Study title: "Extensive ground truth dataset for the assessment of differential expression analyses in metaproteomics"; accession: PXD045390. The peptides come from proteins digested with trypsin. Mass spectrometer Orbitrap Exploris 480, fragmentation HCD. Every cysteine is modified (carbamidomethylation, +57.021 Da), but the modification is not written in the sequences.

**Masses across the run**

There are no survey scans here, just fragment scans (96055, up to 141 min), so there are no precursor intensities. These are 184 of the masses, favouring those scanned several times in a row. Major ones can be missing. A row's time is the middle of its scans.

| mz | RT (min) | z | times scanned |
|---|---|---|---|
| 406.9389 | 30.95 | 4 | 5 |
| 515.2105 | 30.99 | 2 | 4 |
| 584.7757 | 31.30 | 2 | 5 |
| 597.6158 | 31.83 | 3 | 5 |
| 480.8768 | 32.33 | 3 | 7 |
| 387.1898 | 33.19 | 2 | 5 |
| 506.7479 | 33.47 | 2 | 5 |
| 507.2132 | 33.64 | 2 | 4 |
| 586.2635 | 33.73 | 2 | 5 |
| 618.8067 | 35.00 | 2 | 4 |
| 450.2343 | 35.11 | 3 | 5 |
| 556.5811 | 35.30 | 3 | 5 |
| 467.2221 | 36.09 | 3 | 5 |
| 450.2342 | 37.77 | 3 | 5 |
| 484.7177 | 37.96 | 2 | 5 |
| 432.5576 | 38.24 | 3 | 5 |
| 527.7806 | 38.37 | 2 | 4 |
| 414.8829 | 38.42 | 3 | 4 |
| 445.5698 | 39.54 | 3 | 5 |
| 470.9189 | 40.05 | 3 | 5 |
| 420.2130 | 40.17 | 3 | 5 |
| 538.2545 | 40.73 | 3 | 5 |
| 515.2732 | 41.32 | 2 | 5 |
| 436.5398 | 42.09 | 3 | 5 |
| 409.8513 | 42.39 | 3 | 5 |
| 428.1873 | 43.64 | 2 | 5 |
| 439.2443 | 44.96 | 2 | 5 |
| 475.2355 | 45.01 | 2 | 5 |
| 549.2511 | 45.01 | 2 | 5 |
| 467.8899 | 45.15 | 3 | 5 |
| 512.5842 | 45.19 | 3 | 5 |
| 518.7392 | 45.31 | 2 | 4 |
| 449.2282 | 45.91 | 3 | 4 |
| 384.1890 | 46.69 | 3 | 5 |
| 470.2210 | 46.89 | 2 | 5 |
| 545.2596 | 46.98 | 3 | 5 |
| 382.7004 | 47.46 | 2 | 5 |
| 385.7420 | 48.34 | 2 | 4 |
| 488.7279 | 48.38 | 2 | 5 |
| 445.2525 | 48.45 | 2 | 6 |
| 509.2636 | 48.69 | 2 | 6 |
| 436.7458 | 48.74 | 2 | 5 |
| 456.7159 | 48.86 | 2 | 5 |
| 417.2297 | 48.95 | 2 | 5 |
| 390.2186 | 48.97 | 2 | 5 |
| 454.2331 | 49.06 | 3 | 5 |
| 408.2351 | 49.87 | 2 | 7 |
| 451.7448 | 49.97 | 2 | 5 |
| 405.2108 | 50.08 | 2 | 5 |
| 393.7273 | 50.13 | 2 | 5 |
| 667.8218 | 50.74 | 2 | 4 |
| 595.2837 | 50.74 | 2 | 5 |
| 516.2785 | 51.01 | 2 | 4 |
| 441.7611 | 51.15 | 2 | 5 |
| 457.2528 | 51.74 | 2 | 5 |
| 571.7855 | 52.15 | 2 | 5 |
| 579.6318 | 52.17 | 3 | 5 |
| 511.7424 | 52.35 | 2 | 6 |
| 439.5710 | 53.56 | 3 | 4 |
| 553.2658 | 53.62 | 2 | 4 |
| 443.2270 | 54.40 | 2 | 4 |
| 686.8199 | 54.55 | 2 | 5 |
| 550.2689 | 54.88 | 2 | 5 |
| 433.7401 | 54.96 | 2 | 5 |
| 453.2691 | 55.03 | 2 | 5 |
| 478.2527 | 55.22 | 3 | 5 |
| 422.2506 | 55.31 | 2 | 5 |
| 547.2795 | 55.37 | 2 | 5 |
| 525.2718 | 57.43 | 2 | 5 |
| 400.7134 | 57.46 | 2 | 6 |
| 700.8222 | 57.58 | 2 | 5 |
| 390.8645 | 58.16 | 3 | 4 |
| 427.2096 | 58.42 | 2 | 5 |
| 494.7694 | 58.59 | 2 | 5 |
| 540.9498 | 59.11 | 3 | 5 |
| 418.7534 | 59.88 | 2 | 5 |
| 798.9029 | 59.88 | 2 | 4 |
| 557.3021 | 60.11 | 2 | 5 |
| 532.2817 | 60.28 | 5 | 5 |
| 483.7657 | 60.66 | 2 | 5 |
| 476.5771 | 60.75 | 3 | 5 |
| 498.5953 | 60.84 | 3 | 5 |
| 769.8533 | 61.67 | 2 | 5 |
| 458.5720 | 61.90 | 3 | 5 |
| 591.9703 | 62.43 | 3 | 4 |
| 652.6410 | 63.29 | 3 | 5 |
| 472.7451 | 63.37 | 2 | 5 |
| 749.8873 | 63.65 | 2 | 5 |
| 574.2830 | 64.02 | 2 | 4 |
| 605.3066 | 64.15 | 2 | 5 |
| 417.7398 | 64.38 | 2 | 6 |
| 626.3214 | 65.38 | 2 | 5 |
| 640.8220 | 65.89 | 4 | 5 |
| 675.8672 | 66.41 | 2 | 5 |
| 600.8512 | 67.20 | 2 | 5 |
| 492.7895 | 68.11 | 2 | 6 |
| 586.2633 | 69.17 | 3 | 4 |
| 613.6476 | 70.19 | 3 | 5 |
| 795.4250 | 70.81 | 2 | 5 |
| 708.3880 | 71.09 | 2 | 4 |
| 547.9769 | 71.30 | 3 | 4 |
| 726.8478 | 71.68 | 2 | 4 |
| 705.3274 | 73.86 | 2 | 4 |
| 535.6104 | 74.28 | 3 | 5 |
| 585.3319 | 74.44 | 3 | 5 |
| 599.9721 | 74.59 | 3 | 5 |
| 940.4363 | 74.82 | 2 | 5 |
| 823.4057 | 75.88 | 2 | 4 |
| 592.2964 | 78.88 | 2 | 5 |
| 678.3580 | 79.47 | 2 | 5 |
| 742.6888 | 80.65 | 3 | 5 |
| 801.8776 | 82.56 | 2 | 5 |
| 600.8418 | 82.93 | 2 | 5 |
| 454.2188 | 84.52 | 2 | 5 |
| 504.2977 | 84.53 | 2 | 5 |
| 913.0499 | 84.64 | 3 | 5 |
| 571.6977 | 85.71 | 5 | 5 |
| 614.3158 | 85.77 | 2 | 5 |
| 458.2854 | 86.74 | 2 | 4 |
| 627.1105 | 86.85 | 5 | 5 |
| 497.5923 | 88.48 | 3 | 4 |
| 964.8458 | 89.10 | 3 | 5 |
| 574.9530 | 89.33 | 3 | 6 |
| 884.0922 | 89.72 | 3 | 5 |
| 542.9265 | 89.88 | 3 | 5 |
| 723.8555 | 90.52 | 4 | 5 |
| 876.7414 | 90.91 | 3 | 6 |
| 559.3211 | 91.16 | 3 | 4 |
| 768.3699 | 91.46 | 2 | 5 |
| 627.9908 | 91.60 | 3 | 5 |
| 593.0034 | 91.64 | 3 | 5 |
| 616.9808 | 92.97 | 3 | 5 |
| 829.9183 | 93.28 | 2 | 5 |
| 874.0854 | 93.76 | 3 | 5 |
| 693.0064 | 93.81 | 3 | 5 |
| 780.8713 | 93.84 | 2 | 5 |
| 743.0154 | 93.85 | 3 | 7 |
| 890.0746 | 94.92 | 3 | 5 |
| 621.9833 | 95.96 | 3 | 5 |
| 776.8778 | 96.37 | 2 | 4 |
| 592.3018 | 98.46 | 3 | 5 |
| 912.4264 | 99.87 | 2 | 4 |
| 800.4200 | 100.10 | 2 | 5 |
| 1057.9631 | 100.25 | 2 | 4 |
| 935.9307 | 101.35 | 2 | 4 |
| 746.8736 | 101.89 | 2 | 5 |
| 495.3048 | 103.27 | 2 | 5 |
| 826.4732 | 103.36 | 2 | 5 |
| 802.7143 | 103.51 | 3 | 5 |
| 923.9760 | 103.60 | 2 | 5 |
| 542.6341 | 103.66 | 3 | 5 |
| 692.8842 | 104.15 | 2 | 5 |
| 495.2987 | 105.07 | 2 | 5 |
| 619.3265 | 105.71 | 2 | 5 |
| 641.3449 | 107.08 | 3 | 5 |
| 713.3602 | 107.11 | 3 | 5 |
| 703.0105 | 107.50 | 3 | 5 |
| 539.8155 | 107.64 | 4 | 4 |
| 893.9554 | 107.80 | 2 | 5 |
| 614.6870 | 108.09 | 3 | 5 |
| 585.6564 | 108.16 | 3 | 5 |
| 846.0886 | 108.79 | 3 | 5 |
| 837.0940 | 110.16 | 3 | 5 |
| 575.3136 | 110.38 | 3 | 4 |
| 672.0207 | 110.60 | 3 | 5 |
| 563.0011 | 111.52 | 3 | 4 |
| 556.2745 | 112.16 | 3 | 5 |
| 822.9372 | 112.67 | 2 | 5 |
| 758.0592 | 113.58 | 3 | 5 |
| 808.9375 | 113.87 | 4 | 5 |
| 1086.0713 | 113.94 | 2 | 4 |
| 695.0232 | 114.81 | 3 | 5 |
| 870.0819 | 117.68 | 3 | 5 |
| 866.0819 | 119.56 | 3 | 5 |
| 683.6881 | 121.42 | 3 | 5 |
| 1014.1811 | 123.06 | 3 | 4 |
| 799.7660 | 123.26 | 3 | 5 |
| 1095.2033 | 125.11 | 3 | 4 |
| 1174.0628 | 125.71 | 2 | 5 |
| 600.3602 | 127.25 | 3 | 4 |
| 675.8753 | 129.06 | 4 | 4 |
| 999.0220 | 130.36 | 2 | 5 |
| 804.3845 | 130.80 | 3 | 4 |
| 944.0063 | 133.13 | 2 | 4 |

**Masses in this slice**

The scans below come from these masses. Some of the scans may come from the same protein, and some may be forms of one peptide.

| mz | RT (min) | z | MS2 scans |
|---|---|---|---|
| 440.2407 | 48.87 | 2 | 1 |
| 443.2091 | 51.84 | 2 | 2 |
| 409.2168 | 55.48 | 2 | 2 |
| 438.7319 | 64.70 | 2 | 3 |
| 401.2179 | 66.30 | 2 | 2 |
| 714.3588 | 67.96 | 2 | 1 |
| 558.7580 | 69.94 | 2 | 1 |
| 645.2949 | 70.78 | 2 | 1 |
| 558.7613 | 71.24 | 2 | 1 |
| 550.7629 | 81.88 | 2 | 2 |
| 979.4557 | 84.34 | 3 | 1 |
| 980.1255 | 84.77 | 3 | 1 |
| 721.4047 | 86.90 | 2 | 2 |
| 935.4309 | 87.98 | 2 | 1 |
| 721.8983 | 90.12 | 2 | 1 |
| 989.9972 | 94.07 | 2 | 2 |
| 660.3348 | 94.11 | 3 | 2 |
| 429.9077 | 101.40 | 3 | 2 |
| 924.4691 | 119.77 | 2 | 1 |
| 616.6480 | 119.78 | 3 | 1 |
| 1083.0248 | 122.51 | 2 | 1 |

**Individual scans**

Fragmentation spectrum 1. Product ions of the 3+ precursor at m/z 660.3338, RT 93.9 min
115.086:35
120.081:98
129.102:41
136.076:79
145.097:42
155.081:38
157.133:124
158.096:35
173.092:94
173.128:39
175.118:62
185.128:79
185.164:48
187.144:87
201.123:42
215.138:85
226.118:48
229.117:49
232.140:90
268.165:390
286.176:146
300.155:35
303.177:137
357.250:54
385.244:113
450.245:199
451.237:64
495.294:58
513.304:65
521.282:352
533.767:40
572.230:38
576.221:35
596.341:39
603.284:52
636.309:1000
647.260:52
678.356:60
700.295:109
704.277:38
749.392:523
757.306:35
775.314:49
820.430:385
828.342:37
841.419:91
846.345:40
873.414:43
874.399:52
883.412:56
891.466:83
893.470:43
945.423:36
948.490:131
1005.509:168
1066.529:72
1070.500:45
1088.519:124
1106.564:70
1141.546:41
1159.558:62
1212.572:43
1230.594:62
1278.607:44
Interpretation: ATIVGATSGDTGGAAIDAFAGR (0.99)
From: Threonine synthase (thrC, Q1MKE6, Rhizobium johnstonii)
Fragment annotation: F immonium 120.081 | a2 145.097 | b2-H2O 155.081 | int(AI-CO) 157.133 | b2 173.092 | y1 175.118 | int(AI) 185.128 | int(TI-CO) 187.144 | int(ID-CO) 201.123 | int(TI) 215.138 | int(ID) 229.117 | y2 232.140 | b3-H2O 268.165 | b3 286.176 | int(AID) 300.155 | y3 303.177 | a4 357.250 | b4 385.244 | y4 450.245 | b6-H2O 495.294 | b6 513.304 | y5 521.282 | b7-H2O 596.341 | y6 636.309 | y7 749.392 | y8 820.430 | y9 891.466 | y10 948.490 | y11 1005.509 | b13-H2O 1070.500 | b13 1088.519 | y12 1106.564 | b14-H2O 1141.546 | b14 1159.558 | b15-H2O 1212.572 | b15 1230.594 | y14 1278.607

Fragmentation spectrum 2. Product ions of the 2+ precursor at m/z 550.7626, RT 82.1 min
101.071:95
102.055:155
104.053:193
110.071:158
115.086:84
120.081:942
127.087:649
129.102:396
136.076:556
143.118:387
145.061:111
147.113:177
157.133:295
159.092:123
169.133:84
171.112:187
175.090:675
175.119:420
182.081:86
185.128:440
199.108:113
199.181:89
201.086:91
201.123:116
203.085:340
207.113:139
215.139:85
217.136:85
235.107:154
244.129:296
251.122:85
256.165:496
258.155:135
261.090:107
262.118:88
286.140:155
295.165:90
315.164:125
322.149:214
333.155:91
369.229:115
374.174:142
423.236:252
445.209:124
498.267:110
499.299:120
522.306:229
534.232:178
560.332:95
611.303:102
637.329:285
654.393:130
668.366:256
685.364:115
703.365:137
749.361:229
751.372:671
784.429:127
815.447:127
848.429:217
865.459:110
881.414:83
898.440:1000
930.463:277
Interpretation: AMFNDVTFR (0.99)
From: Threonine synthase (thrC, Q1MKE6, Rhizobium johnstonii)
Fragment annotation: M immonium 104.053 | F immonium 120.081 | a2 175.090 | y1 175.119 | b2 203.085 | y3 423.236 | y4 522.306 | y5 637.329 | y6 751.372 | y7-NH3 881.414 | y7 898.440
Probably mixed in: SGVALMEIVSKPDM(ox)R, charge 3, m/z 550.28; its peaks: b2 145.061 | b3 244.129 | b4 315.164 | y4 534.232 | y6 749.361 | y7 848.429

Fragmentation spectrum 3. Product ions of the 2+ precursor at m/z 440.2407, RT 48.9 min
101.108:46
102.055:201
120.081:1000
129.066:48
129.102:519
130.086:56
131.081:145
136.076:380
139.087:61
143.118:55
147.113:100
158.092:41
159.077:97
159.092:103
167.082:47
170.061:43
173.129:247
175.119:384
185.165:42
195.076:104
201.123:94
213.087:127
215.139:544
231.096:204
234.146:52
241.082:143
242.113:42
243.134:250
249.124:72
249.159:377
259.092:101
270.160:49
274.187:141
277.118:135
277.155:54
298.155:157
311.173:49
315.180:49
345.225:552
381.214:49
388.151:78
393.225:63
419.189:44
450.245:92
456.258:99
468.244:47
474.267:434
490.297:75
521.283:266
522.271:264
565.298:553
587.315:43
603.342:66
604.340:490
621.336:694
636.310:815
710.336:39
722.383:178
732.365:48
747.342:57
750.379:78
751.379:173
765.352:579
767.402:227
Interpretation: KWPSFSK (0.99)
From: Threonine synthase (thrC, Q1MKE6, Rhizobium johnstonii)
Fragment annotation: a1 101.108 | F immonium 120.081 | y1-H2O 129.102 | y1-NH3 130.086 | y1 147.113 | W immonium 159.092 | y2 234.146 | b2-NH3 298.155 | b2 315.180 | y3 381.214 | y4 468.244 | y5 565.298 | y6 751.379

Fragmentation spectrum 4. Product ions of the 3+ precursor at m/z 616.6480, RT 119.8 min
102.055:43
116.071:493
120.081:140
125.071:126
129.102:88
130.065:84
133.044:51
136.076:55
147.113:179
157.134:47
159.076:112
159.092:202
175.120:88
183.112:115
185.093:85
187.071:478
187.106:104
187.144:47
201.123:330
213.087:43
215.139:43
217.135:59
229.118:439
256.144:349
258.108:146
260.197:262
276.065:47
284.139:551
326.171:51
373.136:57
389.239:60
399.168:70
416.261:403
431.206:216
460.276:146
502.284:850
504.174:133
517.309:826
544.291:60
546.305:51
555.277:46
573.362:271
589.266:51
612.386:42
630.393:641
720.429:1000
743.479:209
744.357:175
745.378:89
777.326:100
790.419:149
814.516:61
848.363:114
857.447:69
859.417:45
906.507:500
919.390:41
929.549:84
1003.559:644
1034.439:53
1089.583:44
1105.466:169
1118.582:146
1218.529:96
Interpretation: GEAPSLGFCDALLTGLAR (0.99)
From: Threonine synthase (thrC, Q1MKE6, Rhizobium johnstonii)
Fragment annotation: E immonium 102.055 | F immonium 120.081 | C(cam) immonium 133.044 | a2 159.076 | y1 175.120 | b2 187.071 | b3 258.108 | y4 416.261 | y5 517.309 | b6 555.277 | y6-H2O 612.386 | y6 630.393 | y7 743.479 | y8 814.516 | b9 919.390 | y9 929.549 | b10 1034.439 | y10 1089.583 | b11 1105.466 | b12 1218.529
Probably mixed in: IDPWFIAELK, charge 2, m/z 616.34; its peaks: y1 147.113 | b2 229.118 | y2 260.197 | b3 326.171 | y3 389.239 | y4 460.276 | y5 573.362 | y6 720.429 | y7 906.507 | y8 1003.559 | y9 1118.582

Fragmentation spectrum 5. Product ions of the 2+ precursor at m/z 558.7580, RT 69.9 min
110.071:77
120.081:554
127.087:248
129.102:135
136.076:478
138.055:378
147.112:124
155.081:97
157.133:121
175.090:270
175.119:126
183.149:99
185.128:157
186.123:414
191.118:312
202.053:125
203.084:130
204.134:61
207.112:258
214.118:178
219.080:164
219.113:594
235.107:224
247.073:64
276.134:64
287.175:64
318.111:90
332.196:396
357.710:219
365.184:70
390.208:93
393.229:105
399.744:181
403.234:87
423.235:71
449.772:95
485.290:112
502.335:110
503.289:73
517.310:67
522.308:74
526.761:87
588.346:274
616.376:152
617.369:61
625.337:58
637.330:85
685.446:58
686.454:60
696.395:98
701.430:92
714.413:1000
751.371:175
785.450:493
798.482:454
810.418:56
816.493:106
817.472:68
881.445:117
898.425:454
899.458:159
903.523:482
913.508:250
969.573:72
Against scan 2, this peptide measures about 15.99 Da heavier. Shared peaks include scan 2's y1, y3, y4, y5 and y6. Moved by the same mass: scan 2's b2 to 219.080.
Interpretation: AM(ox)FNDVTFR (0.90)
From: Threonine synthase (thrC, Q1MKE6, Rhizobium johnstonii)
Fragment annotation: F immonium 120.081 | b2-CH4SO 155.081 | y1 175.119 | b2 219.080 | y3 423.235 | y4 522.308 | p-CH4SO++ 526.761 | y5 637.330 | y6 751.371
Probably mixed in: AMDPIAQTIR, charge 2, m/z 558.30; its peaks: b2 203.084 | b3 318.111 | y4 517.310 | y5 588.346 | y6 701.430 | y7 798.482 | y8 913.508

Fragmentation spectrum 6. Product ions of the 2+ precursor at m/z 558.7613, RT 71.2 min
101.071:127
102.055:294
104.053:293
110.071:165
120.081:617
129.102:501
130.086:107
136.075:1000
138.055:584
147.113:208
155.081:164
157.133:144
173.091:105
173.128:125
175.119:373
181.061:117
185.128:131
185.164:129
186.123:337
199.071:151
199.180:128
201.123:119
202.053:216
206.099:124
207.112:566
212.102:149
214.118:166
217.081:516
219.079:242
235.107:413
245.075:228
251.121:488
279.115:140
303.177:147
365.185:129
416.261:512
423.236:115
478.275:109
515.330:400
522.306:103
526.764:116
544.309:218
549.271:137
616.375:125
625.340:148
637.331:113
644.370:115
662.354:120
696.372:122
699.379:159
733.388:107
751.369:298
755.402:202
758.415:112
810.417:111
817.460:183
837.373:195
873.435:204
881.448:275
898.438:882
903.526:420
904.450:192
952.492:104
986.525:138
Same precursor as scan 5. Recurring here: that scan's b2, y1, y3, y4, y5 and y6.
Interpretation: AM(ox)FNDVTFR (0.99)
From: Threonine synthase (thrC, Q1MKE6, Rhizobium johnstonii)
Fragment annotation: M immonium 104.053 | F immonium 120.081 | b2-CH4SO 155.081 | y1 175.119 | b2 219.079 | y3 423.236 | y4 522.306 | p-CH4SO++ 526.764 | y5 637.331 | y6 751.369 | y7 898.438
Probably mixed in: YAANAFLAM(ox)K, charge 2, m/z 558.28; its peaks: y1 147.113 | b2 235.107 | y3 365.185 | y5 625.340 | y6 696.372 | y7 810.417 | y8 881.448 | y9 952.492

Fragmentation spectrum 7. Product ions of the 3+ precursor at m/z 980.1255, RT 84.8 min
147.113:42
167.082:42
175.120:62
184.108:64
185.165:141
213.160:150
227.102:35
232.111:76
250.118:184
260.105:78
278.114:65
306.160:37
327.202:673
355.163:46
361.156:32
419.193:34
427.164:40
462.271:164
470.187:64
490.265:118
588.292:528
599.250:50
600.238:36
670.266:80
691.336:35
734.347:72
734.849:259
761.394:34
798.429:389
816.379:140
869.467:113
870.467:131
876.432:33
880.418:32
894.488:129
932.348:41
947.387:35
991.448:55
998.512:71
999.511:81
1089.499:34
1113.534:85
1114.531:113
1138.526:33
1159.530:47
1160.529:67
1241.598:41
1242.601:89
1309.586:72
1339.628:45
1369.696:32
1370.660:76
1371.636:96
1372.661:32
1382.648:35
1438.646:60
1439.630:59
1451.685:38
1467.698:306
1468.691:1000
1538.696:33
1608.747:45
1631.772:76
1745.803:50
Interpretation: QMTTSSSANVHALAVEGNFDDCQNLVK as its M+2 isotope (0.75); QMTTSSSAN(deam)VHALAVEGNFDDCQNLVK as its M+1 isotope (0.10)
From: Threonine synthase (thrC, Q1MKE6, Rhizobium johnstonii)
Fragment annotation, assuming the first: y1 147.113 | a2 232.111 | b2 260.105 | b3 361.156 | b14-H2O++ 691.336 | y6 761.394 | y7 876.432 | y8 991.448 | y9 1138.526 | y11 1309.586 | b14-NH3 1382.648 | y12 1438.646 | p++ 1468.691 | y14 1608.747

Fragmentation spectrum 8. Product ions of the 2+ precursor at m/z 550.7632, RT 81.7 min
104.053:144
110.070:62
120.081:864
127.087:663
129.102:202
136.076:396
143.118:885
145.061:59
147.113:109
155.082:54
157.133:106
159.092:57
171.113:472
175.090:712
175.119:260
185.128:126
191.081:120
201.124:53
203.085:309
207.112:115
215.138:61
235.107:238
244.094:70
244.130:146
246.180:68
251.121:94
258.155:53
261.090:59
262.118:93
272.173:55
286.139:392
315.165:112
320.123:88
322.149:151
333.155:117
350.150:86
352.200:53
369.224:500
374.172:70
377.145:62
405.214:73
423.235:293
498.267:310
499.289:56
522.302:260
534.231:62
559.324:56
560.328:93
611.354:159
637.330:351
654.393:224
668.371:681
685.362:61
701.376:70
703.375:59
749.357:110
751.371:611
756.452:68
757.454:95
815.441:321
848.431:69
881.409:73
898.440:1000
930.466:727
The same precursor as scan 2 and at about the same time. Shared peaks include that scan's b2, y1, y3, y4, y5, y6 and y7.
Interpretation: AMFNDVTFR (0.99)
From: Threonine synthase (thrC, Q1MKE6, Rhizobium johnstonii)
Fragment annotation: M immonium 104.053 | F immonium 120.081 | a2 175.090 | y1 175.119 | b2 203.085 | b3 350.150 | int(FND) 377.145 | y3 423.235 | y4 522.302 | y5 637.330 | y6 751.371 | y7-NH3 881.409 | y7 898.440
Probably mixed in: AVDFGIEPPR, charge 2, m/z 550.79; its peaks: b2 171.113 | y2 272.173 | b3 286.139 | y3 369.224 | y4 498.267 | y5 611.354 | y6 668.371 | y7 815.441 | y8 930.466

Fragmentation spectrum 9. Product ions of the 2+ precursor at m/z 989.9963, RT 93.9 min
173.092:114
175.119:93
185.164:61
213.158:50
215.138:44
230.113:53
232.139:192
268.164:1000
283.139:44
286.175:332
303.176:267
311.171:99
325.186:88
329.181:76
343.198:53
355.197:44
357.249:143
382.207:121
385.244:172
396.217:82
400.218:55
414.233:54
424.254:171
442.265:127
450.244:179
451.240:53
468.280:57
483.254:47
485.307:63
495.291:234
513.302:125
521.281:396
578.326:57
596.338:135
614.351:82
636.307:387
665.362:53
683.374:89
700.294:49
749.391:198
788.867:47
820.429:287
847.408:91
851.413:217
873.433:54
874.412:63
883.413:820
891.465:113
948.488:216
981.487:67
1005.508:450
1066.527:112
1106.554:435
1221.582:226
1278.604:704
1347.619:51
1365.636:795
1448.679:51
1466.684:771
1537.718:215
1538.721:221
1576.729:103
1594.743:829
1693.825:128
Same neutral mass as scan 1, at another charge and at about the same time. Recurring here: scan 1's y6, y7, y8, y9, y10, y11, y12 and y14.
Interpretation: ATIVGATSGDTGGAAIDAFAGR (0.99)
From: Threonine synthase (thrC, Q1MKE6, Rhizobium johnstonii)
Fragment annotation: b2 173.092 | y1 175.119 | int(IV-CO) 185.164 | int(IV) 213.158 | int(TI) 215.138 | int(GAT) 230.113 | y2 232.139 | b3-H2O 268.164 | b3 286.175 | y3 303.176 | int(VGAT) 329.181 | a4 357.249 | b4 385.244 | b5-H2O 424.254 | b5 442.265 | y4 450.244 | a6 485.307 | b6-H2O 495.291 | b6 513.302 | y5 521.281 | b7-H2O 596.338 | b7 614.351 | y6 636.307 | b8-H2O 683.374 | y7 749.391 | y18-H2O++ 788.867 | y8 820.429 | y19++ 847.408 | b10 873.433 | y9 891.465 | y10 948.488 | p-NH3++ 981.487 | y11 1005.508 | y12 1106.554 | y13 1221.582 | y14 1278.604 | y15-H2O 1347.619 | y15 1365.636 | y16-H2O 1448.679 | y16 1466.684 | y17 1537.718 | y17 isotope 1538.721 | y18-H2O 1576.729 | y18 1594.743

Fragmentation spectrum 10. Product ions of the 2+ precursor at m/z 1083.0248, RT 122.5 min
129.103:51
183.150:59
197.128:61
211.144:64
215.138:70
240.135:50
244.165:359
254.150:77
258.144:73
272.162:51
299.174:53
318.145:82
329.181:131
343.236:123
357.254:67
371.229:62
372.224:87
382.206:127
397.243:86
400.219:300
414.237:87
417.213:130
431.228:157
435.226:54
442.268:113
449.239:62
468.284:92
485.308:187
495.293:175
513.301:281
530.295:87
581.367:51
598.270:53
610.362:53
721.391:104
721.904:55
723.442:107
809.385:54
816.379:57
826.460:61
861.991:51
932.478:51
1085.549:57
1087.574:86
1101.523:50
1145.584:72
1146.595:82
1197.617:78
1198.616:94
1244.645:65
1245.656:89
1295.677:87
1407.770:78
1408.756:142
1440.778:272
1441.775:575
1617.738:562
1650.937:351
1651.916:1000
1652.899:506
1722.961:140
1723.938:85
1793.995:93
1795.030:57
Interpretation: ISFTVPTGNFGDIFAGYCAK (0.90)
From: Threonine synthase (thrC, Q1MKE6, Rhizobium johnstonii)
Fragment annotation: y1-H2O 129.103 | b4-H2O 431.228 | b4 449.239 | b5-H2O 530.295 | y5 598.270 | y15++ 809.385 | y7 816.379 | y10 1101.523 | y15 1617.738
Probably mixed in: LTGVAAPLPVVNVDTDMIIPK, charge 2, m/z 1082.11; its peaks: y2 244.165 | b3 272.162 | y3 357.254 | b5 442.268 | b7 610.362 | b8 723.442 | y8 932.478 | y15 1650.937

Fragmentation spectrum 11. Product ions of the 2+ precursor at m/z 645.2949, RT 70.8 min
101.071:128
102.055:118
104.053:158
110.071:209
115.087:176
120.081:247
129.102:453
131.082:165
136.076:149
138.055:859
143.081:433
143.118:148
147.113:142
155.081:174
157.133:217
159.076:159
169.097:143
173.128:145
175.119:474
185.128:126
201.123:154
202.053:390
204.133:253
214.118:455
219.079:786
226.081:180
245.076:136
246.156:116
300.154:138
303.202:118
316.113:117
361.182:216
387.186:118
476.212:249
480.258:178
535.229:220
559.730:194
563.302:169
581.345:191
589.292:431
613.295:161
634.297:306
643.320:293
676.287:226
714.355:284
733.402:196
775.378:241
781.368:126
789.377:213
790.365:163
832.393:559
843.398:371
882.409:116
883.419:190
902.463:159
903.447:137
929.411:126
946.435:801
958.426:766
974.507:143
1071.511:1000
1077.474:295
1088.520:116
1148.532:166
Interpretation: AM(ox)IDEAYGTFR (0.99)
From: Threonine synthase (thrC, Q1MKE6, Rhizobium johnstonii)
Fragment annotation: E immonium 102.055 | M immonium 104.053 | F immonium 120.081 | Y immonium 136.076 | b2-CH4SO 155.081 | y1 175.119 | b2 219.079 | int(DEA) 316.113 | y4 480.258 | p-CH4SO++ 613.295 | y5 643.320 | y6 714.355 | y7 843.398 | y8 958.426 | y9 1071.511

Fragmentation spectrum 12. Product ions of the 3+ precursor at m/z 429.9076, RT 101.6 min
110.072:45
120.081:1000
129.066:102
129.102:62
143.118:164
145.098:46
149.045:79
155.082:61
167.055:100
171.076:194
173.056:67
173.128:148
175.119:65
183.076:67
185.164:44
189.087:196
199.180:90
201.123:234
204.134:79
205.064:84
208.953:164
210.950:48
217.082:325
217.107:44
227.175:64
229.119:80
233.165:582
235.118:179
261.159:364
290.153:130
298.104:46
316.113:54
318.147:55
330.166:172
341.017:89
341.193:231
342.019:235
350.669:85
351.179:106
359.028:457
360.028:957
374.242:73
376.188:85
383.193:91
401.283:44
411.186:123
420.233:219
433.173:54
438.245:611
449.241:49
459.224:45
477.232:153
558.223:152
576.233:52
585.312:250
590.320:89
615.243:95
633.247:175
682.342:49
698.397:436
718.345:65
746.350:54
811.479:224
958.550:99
Interpretation: TDIFILFPHGK (0.99)
From: Threonine synthase (thrC, Q1MKE6, Rhizobium johnstonii)
Fragment annotation: H immonium 110.072 | F immonium 120.081 | y1-H2O 129.102 | a2 189.087 | y2 204.134 | b2 217.082 | b3 330.166 | y3 341.193 | int(IFI) 374.242 | int(DIF) 376.188 | y4-H2O 420.233 | y4 438.245 | a4 449.241 | b4-H2O 459.224 | b4 477.232 | y5 585.312 | b5 590.320 | y6 698.397 | y7 811.479 | y8 958.550

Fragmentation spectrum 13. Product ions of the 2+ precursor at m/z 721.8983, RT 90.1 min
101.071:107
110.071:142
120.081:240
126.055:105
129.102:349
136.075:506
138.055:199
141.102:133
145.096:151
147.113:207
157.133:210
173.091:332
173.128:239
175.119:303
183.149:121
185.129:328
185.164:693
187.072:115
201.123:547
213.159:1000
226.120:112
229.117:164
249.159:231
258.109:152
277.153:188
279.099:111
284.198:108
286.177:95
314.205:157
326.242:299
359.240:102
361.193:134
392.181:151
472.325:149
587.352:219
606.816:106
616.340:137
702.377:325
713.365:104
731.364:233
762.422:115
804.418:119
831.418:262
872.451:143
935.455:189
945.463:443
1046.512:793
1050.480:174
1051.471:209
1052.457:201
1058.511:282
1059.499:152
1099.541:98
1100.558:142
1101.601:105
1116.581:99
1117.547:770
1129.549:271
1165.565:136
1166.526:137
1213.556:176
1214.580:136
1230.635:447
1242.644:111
Interpretation: LVIATNEN(deam)DILAR (0.99)
From: Threonine synthase (thrC, Q1MKE6, Rhizobium johnstonii)
Fragment annotation: int(AT-CO) 145.096 | int(IA-CO) 157.133 | int(AT) 173.091 | y1 175.119 | int(IA) 185.129 | a2 185.164 | int(DI-CO) 201.123 | b2 213.159 | int(DI) 229.117 | int(VIA) 284.198 | int(IAT) 286.177 | b3 326.242 | y3 359.240 | y4 472.325 | y5 587.352 | y11-H2O++ 606.816 | y6 702.377 | y7 831.418 | y8 945.463 | y9 1046.512 | y10-H2O 1099.541 | y10 1117.547 | y11 1230.635

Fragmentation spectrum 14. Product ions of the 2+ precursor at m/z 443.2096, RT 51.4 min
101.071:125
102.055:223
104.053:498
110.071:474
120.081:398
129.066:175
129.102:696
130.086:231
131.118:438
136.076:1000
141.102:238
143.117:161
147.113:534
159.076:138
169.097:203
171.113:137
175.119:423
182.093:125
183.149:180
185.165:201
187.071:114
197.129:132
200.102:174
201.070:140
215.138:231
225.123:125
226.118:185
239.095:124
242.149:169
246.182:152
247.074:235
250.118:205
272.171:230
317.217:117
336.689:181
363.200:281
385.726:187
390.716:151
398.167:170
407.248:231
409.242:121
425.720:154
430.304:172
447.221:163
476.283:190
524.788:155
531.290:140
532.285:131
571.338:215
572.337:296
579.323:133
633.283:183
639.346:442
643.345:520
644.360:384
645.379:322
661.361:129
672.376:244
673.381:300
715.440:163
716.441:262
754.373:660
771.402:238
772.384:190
Interpretation: MDYISTR (0.90); MDYLSTR (0.10)
From: a variant or close relative of Threonine synthase (thrC, Q1MKE6, Rhizobium johnstonii)
Fragment annotation, assuming the first: M immonium 104.053 | Y immonium 136.076 | y1 175.119 | b2 247.074 | y3 363.200 | y4 476.283 | y5 639.346 | y6 754.373

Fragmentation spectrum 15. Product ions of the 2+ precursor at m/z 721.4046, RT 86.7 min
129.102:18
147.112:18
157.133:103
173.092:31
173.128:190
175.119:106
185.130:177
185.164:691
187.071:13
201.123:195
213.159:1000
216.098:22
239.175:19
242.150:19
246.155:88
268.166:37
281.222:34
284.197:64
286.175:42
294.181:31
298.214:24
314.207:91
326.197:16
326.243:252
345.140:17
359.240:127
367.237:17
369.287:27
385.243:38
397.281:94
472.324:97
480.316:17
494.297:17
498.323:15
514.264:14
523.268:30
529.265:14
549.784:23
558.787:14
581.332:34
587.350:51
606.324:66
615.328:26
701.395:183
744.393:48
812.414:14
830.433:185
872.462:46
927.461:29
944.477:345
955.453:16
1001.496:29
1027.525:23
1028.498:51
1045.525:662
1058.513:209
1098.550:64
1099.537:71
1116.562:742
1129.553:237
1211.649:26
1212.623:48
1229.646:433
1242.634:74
Relative to scan 13, this peptide measures about 0.99 Da lighter. Shared peaks include that scan's b2, b3, y1, y3, y4 and y5. Shifted by that mass: scan 13's y6 to 701.395, y7 to 830.433, y8 to 944.477, y9 to 1045.525, y10 to 1116.562.
Interpretation: LVIATNENDILAR (0.99)
From: Threonine synthase (thrC, Q1MKE6, Rhizobium johnstonii)
Fragment annotation: int(IA-CO) 157.133 | int(AT) 173.092 | y1 175.119 | int(IA) 185.130 | a2 185.164 | b2 213.159 | int(TN) 216.098 | y2 246.155 | int(IAT-H2O) 268.166 | int(VIA) 284.197 | int(IAT) 286.175 | int(ILA) 298.214 | b3 326.243 | int(TNE) 345.140 | y3 359.240 | a4 369.287 | b4 397.281 | y4 472.324 | b5-H2O 480.316 | b5 498.323 | y9-H2O++ 514.264 | y9++ 523.268 | y10-H2O++ 549.784 | y10++ 558.787 | y5 587.350 | y11-H2O++ 606.324 | y11++ 615.328 | y6 701.395 | y7 830.433 | y8 944.477 | y9-NH3 1028.498 | y9 1045.525 | y10-H2O 1098.550 | y10-NH3 1099.537 | y10 1116.562 | y11-NH3 1212.623 | y11 1229.646
Probably mixed in: SIIAGEQYSTVFK, charge 2, m/z 721.87; its peaks: y1 147.112 | b2 201.123 | y2 294.181 | b3 314.207 | b4 385.243 | y4 494.297 | y5 581.332 | y6 744.393 | y8 1001.496 | y9 1058.513 | y10 1129.553 | y11 1242.634

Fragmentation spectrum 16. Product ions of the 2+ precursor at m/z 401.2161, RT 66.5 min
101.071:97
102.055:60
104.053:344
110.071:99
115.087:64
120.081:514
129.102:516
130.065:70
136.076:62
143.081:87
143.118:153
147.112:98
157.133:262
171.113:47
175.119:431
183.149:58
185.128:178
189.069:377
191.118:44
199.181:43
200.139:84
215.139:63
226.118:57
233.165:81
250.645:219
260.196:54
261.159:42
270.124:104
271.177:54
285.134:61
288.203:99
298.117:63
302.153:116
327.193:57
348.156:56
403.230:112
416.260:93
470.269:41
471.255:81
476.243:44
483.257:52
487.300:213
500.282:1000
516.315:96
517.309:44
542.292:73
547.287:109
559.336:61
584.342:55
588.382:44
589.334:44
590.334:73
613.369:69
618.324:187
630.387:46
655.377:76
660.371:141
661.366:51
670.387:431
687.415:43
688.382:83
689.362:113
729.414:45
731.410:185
Interpretation: MGLPIDR (0.65); MGLPLDR (0.30)
From: Threonine synthase (thrC, Q1MKE6, Rhizobium johnstonii)
Fragment annotation, assuming the first: M immonium 104.053 | y1 175.119 | b2 189.069 | y4++ 250.645 | b3 302.153 | y3 403.230 | y4-NH3 483.257 | y4 500.282 | y5 613.369 | y6 670.387

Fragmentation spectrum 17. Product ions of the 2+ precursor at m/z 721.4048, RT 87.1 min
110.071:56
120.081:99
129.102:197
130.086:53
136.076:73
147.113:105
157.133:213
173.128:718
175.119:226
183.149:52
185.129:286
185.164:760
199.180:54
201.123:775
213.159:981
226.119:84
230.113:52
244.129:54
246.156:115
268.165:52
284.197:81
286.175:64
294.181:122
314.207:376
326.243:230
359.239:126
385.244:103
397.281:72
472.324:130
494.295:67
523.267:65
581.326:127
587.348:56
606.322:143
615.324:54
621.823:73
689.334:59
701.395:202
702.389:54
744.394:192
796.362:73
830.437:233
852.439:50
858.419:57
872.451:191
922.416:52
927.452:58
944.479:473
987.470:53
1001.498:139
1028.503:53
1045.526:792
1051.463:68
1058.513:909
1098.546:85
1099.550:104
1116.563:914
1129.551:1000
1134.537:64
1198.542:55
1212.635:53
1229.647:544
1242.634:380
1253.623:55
Same precursor as scan 15 and at about the same time. Recurring here: that scan's y6, y7, y8, y9, y9++, y10, y11 and y11++.
Interpretation: LVIATNENDILAR (0.99)
From: Threonine synthase (thrC, Q1MKE6, Rhizobium johnstonii)
Fragment annotation: int(IA-CO) 157.133 | y1 175.119 | int(IA) 185.129 | a2 185.164 | b2 213.159 | y2 246.156 | int(IAT-H2O) 268.165 | int(VIA) 284.197 | int(IAT) 286.175 | b3 326.243 | y3 359.239 | b4 397.281 | y4 472.324 | y9++ 523.267 | y5 587.348 | y11-H2O++ 606.322 | y11++ 615.324 | y6 701.395 | y7 830.437 | y8-NH3 927.452 | y8 944.479 | y9-NH3 1028.503 | y9 1045.526 | y10-H2O 1098.546 | y10-H2O isotope 1099.550 | y10 1116.563 | y11 1229.647
Probably mixed in: SIIAGEQYSTVFK, charge 2, m/z 721.87; its peaks: y1 147.113 | b2 201.123 | y2 294.181 | b3 314.207 | b4 385.244 | y4 494.295 | y5 581.326 | y6 744.394 | y7 872.451 | y8 1001.498 | y9 1058.513 | y10 1129.551 | y11 1242.634

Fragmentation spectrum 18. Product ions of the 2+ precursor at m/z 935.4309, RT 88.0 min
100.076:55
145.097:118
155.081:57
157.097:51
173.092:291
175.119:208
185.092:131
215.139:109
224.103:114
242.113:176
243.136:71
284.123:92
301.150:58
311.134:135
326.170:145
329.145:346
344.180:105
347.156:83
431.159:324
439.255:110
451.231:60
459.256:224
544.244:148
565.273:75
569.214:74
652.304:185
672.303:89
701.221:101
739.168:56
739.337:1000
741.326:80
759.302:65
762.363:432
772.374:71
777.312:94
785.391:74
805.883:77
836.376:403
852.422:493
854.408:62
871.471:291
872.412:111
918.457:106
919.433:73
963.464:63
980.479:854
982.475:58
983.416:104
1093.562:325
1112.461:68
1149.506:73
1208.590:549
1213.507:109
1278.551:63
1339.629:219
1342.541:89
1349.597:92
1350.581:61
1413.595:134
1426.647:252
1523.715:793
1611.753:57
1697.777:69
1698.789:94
Interpretation: ATSSPSMDIQISSNFER (0.99)
From: Threonine synthase (thrC, Q1MKE6, Rhizobium johnstonii)
Fragment annotation: a2 145.097 | b2-H2O 155.081 | int(SP-CO) 157.097 | b2 173.092 | y1 175.119 | int(SP) 185.092 | b3-H2O 242.113 | b4-H2O 329.145 | b4 347.156 | int(PSMD) 431.159 | y3 451.231 | int(PSMDI) 544.244 | y4 565.273 | y5 652.304 | int(PSMDIQ) 672.303 | y6 739.337 | b8-H2O 759.302 | y13++ 762.363 | b8 777.312 | y14++ 805.883 | y7 852.422 | y8 980.479 | y9 1093.562 | y10 1208.590 | y11 1339.629 | y13 1523.715 | y15 1697.777 | y15 isotope 1698.789

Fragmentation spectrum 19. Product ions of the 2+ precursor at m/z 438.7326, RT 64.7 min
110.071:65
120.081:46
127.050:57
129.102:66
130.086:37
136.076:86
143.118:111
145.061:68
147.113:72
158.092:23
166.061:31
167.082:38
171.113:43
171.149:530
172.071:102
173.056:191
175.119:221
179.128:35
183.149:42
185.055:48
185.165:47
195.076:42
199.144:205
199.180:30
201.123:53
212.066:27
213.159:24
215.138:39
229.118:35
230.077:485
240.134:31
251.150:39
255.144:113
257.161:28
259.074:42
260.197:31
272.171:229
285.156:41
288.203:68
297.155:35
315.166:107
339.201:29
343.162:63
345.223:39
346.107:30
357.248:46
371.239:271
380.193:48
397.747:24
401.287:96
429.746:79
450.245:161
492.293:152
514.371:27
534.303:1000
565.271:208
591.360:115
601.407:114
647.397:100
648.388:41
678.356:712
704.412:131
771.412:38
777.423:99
Interpretation: DGGLYVPR (0.99)
From: Threonine synthase (thrC, Q1MKE6, Rhizobium johnstonii)
Fragment annotation: Y immonium 136.076 | int(GL-CO) 143.118 | a2 145.061 | y1-NH3 158.092 | int(GL) 171.113 | b2 173.056 | y1 175.119 | b3-H2O 212.066 | b3 230.077 | y2-NH3 255.144 | y2 272.171 | a4 315.166 | b4 343.162 | y3 371.239 | y4 534.303 | y6 704.412

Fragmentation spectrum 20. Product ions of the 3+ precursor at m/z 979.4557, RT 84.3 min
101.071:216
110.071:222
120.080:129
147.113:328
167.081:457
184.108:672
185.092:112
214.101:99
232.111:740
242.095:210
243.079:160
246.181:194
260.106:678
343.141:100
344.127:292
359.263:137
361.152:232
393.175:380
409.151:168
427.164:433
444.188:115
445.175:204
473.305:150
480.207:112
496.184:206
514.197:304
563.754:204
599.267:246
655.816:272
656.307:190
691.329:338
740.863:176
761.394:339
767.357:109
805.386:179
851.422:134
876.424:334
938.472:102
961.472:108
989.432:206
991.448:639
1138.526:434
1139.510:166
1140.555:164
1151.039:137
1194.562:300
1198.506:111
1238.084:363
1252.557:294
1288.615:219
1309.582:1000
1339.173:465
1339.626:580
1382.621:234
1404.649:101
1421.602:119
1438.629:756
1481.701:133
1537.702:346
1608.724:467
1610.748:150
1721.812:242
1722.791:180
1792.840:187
Interpretation: QMTTSSSANVHALAVEGNFDDCQNLVK (0.99)
From: Threonine synthase (thrC, Q1MKE6, Rhizobium johnstonii)
Fragment annotation: a1 101.071 | H immonium 110.071 | F immonium 120.080 | y1 147.113 | a2 232.111 | b2-H2O 242.095 | b2-NH3 243.079 | y2 246.181 | b2 260.106 | b3-H2O 343.141 | b3-NH3 344.127 | y3 359.263 | b3 361.152 | b4-H2O 444.188 | b4-NH3 445.175 | y4 473.305 | b11-H2O++ 563.754 | b12-H2O++ 599.267 | b13-H2O++ 655.816 | b13-NH3++ 656.307 | b14-H2O++ 691.329 | b15-H2O++ 740.863 | y6 761.394 | b16-H2O++ 805.386 | y7 876.424 | b10-H2O 989.432 | y8 991.448 | y9 1138.526 | y21++ 1151.039 | y22++ 1194.562 | b12-NH3 1198.506 | y23++ 1238.084 | y10 1252.557 | y24++ 1288.615 | y11 1309.582 | b14-NH3 1382.621 | y26++ 1404.649 | y12-NH3 1421.602 | y12 1438.629 | b15-NH3 1481.701 | y13 1537.702 | y14 1608.724 | b16-NH3 1610.748 | y15 1721.812 | y16 1792.840

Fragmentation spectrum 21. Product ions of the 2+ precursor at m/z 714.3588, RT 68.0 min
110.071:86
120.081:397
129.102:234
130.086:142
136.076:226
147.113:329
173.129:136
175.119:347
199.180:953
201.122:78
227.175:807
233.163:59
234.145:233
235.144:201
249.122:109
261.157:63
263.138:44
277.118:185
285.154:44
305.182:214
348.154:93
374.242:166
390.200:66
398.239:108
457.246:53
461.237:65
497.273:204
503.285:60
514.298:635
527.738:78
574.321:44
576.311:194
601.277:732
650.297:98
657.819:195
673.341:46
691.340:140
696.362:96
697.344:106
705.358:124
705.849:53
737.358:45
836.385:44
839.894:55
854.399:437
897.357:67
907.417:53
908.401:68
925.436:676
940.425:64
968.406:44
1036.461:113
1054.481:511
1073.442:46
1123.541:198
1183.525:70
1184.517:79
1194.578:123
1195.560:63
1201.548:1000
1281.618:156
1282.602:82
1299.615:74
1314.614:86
Interpretation: LLFEAYDRDASK (0.99)
From: Threonine synthase (thrC, Q1MKE6, Rhizobium johnstonii)
Fragment annotation: F immonium 120.081 | y1-H2O 129.102 | y1-NH3 130.086 | Y immonium 136.076 | y1 147.113 | a2 199.180 | b2 227.175 | y2 234.145 | int(FE-CO) 249.122 | int(FE) 277.118 | y3 305.182 | int(FEA) 348.154 | b3 374.242 | int(LFE) 390.200 | int(LFEA) 461.237 | b4 503.285 | y9++ 527.738 | b5 574.321 | y5 576.311 | y10++ 601.277 | y11++ 657.819 | y6 691.340 | p-H2O++ 705.358 | p-NH3++ 705.849 | y7-H2O 836.385 | y7 854.399 | y8-H2O 907.417 | y8 925.436 | y9-H2O 1036.461 | y9 1054.481 | b9 1123.541 | y10-NH3 1184.517 | b10 1194.578 | y10 1201.548 | b11 1281.618

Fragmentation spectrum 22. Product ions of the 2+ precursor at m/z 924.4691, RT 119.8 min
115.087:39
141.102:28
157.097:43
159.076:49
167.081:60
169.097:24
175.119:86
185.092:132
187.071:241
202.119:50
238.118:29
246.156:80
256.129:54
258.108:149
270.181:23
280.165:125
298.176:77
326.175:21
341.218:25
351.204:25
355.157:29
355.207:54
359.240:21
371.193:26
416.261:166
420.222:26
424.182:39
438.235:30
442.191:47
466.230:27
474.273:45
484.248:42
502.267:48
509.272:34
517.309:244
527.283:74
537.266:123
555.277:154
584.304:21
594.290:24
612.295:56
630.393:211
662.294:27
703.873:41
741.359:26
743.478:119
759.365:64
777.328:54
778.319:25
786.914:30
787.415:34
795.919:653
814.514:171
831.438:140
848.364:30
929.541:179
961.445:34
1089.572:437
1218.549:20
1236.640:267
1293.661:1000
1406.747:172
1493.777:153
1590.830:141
The same neutral mass as scan 4, at another charge and at about the same time. Shared peaks include scan 4's y1, y4, y5, y6, y7, y8, y9 and y10.
Interpretation: GEAPSLGFCDALLTGLAR (0.99)
From: Threonine synthase (thrC, Q1MKE6, Rhizobium johnstonii)
Fragment annotation: int(AP-CO) 141.102 | int(PS-CO) 157.097 | a2 159.076 | int(PS-H2O) 167.081 | int(AP) 169.097 | y1 175.119 | int(PS) 185.092 | b2 187.071 | int(APS-H2O) 238.118 | y2 246.156 | int(APS) 256.129 | b3 258.108 | int(PSL-H2O) 280.165 | int(PSL) 298.176 | b4 355.157 | y3 359.240 | y4 416.261 | b5-H2O 424.182 | b5 442.191 | int(PSLGF) 502.267 | y5 517.309 | a6 527.283 | b6-H2O 537.266 | b6 555.277 | a7 584.304 | b7-H2O 594.290 | b7 612.295 | y6 630.393 | int(PSLGFC) 662.294 | y13++ 703.873 | b8-H2O 741.359 | y7 743.478 | b8 759.365 | y15-H2O++ 786.914 | y15-H2O++ isotope 787.415 | y15++ 795.919 | y8 814.514 | y16++ 831.438 | y9 929.541 | y10 1089.572 | b12 1218.549 | y11 1236.640 | y12 1293.661 | y13 1406.747 | y14 1493.777 | y15 1590.830

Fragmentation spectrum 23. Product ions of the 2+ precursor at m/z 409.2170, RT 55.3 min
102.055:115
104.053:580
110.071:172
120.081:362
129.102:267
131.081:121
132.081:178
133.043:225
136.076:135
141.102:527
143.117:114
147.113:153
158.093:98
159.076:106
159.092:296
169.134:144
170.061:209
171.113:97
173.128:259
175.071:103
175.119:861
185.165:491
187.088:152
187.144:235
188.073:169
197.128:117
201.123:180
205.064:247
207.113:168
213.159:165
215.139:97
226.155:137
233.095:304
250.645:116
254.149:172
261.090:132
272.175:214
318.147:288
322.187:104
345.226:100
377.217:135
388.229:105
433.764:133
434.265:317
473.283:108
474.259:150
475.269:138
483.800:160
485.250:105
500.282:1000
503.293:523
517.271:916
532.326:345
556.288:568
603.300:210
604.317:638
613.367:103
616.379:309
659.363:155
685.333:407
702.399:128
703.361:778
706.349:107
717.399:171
Interpretation: M(ox)GLPIDR (0.55); M(ox)GLPLDR (0.25); another sequence or form (0.20)
From: Threonine synthase (thrC, Q1MKE6, Rhizobium johnstonii), if the peptide is right
Fragment annotation, assuming the first: M immonium 104.053 | y1-NH3 158.093 | y1 175.119 | b2 205.064 | y4++ 250.645 | b3-CH4SO 254.149 | b3 318.147 | p-CH4SO++ 377.217 | y4 500.282 | y5 613.367

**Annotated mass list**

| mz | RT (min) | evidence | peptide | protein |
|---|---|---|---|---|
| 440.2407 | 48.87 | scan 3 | KWPSFSK | thrC |
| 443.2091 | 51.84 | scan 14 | MDYISTR | a variant or close relative of thrC |
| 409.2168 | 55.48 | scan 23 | M(ox)GLPIDR (uncertain) | thrC, if the peptide is right |
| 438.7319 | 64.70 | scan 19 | DGGLYVPR | thrC |
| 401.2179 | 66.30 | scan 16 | MGLPIDR (I or L uncertain) | thrC |
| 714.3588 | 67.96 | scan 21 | LLFEAYDRDASK | thrC |
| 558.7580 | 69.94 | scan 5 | AM(ox)FNDVTFR | thrC |
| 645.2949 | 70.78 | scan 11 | AM(ox)IDEAYGTFR | thrC |
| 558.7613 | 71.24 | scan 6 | AM(ox)FNDVTFR | thrC |
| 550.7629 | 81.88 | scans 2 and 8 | AMFNDVTFR | thrC |
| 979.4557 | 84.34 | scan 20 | QMTTSSSANVHALAVEGNFDDCQNLVK | thrC |
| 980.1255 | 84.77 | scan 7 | QMTTSSSANVHALAVEGNFDDCQNLVK as its M+2 isotope (uncertain) | thrC |
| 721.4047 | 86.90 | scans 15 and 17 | LVIATNENDILAR | thrC |
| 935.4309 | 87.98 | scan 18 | ATSSPSMDIQISSNFER | thrC |
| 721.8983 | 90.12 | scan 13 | LVIATNEN(deam)DILAR | thrC |
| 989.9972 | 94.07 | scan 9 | ATIVGATSGDTGGAAIDAFAGR | thrC |
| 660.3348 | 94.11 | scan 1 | ATIVGATSGDTGGAAIDAFAGR | thrC |
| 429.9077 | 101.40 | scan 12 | TDIFILFPHGK | thrC |
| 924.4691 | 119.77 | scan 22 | GEAPSLGFCDALLTGLAR | thrC |
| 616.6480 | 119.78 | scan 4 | GEAPSLGFCDALLTGLAR | thrC |
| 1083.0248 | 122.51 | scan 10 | ISFTVPTGNFGDIFAGYCAK | thrC |

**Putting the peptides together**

- Scans 1, 2, 3, 4, 5, 6, 7, 8, 9, 10, 11, 12, 13, 14, 15, 16, 17, 18, 19, 20, 21 and 22: 14 peptides of Threonine synthase (thrC, Q1MKE6, Rhizobium johnstonii) or of its close relatives. Scan 23 may belong here too.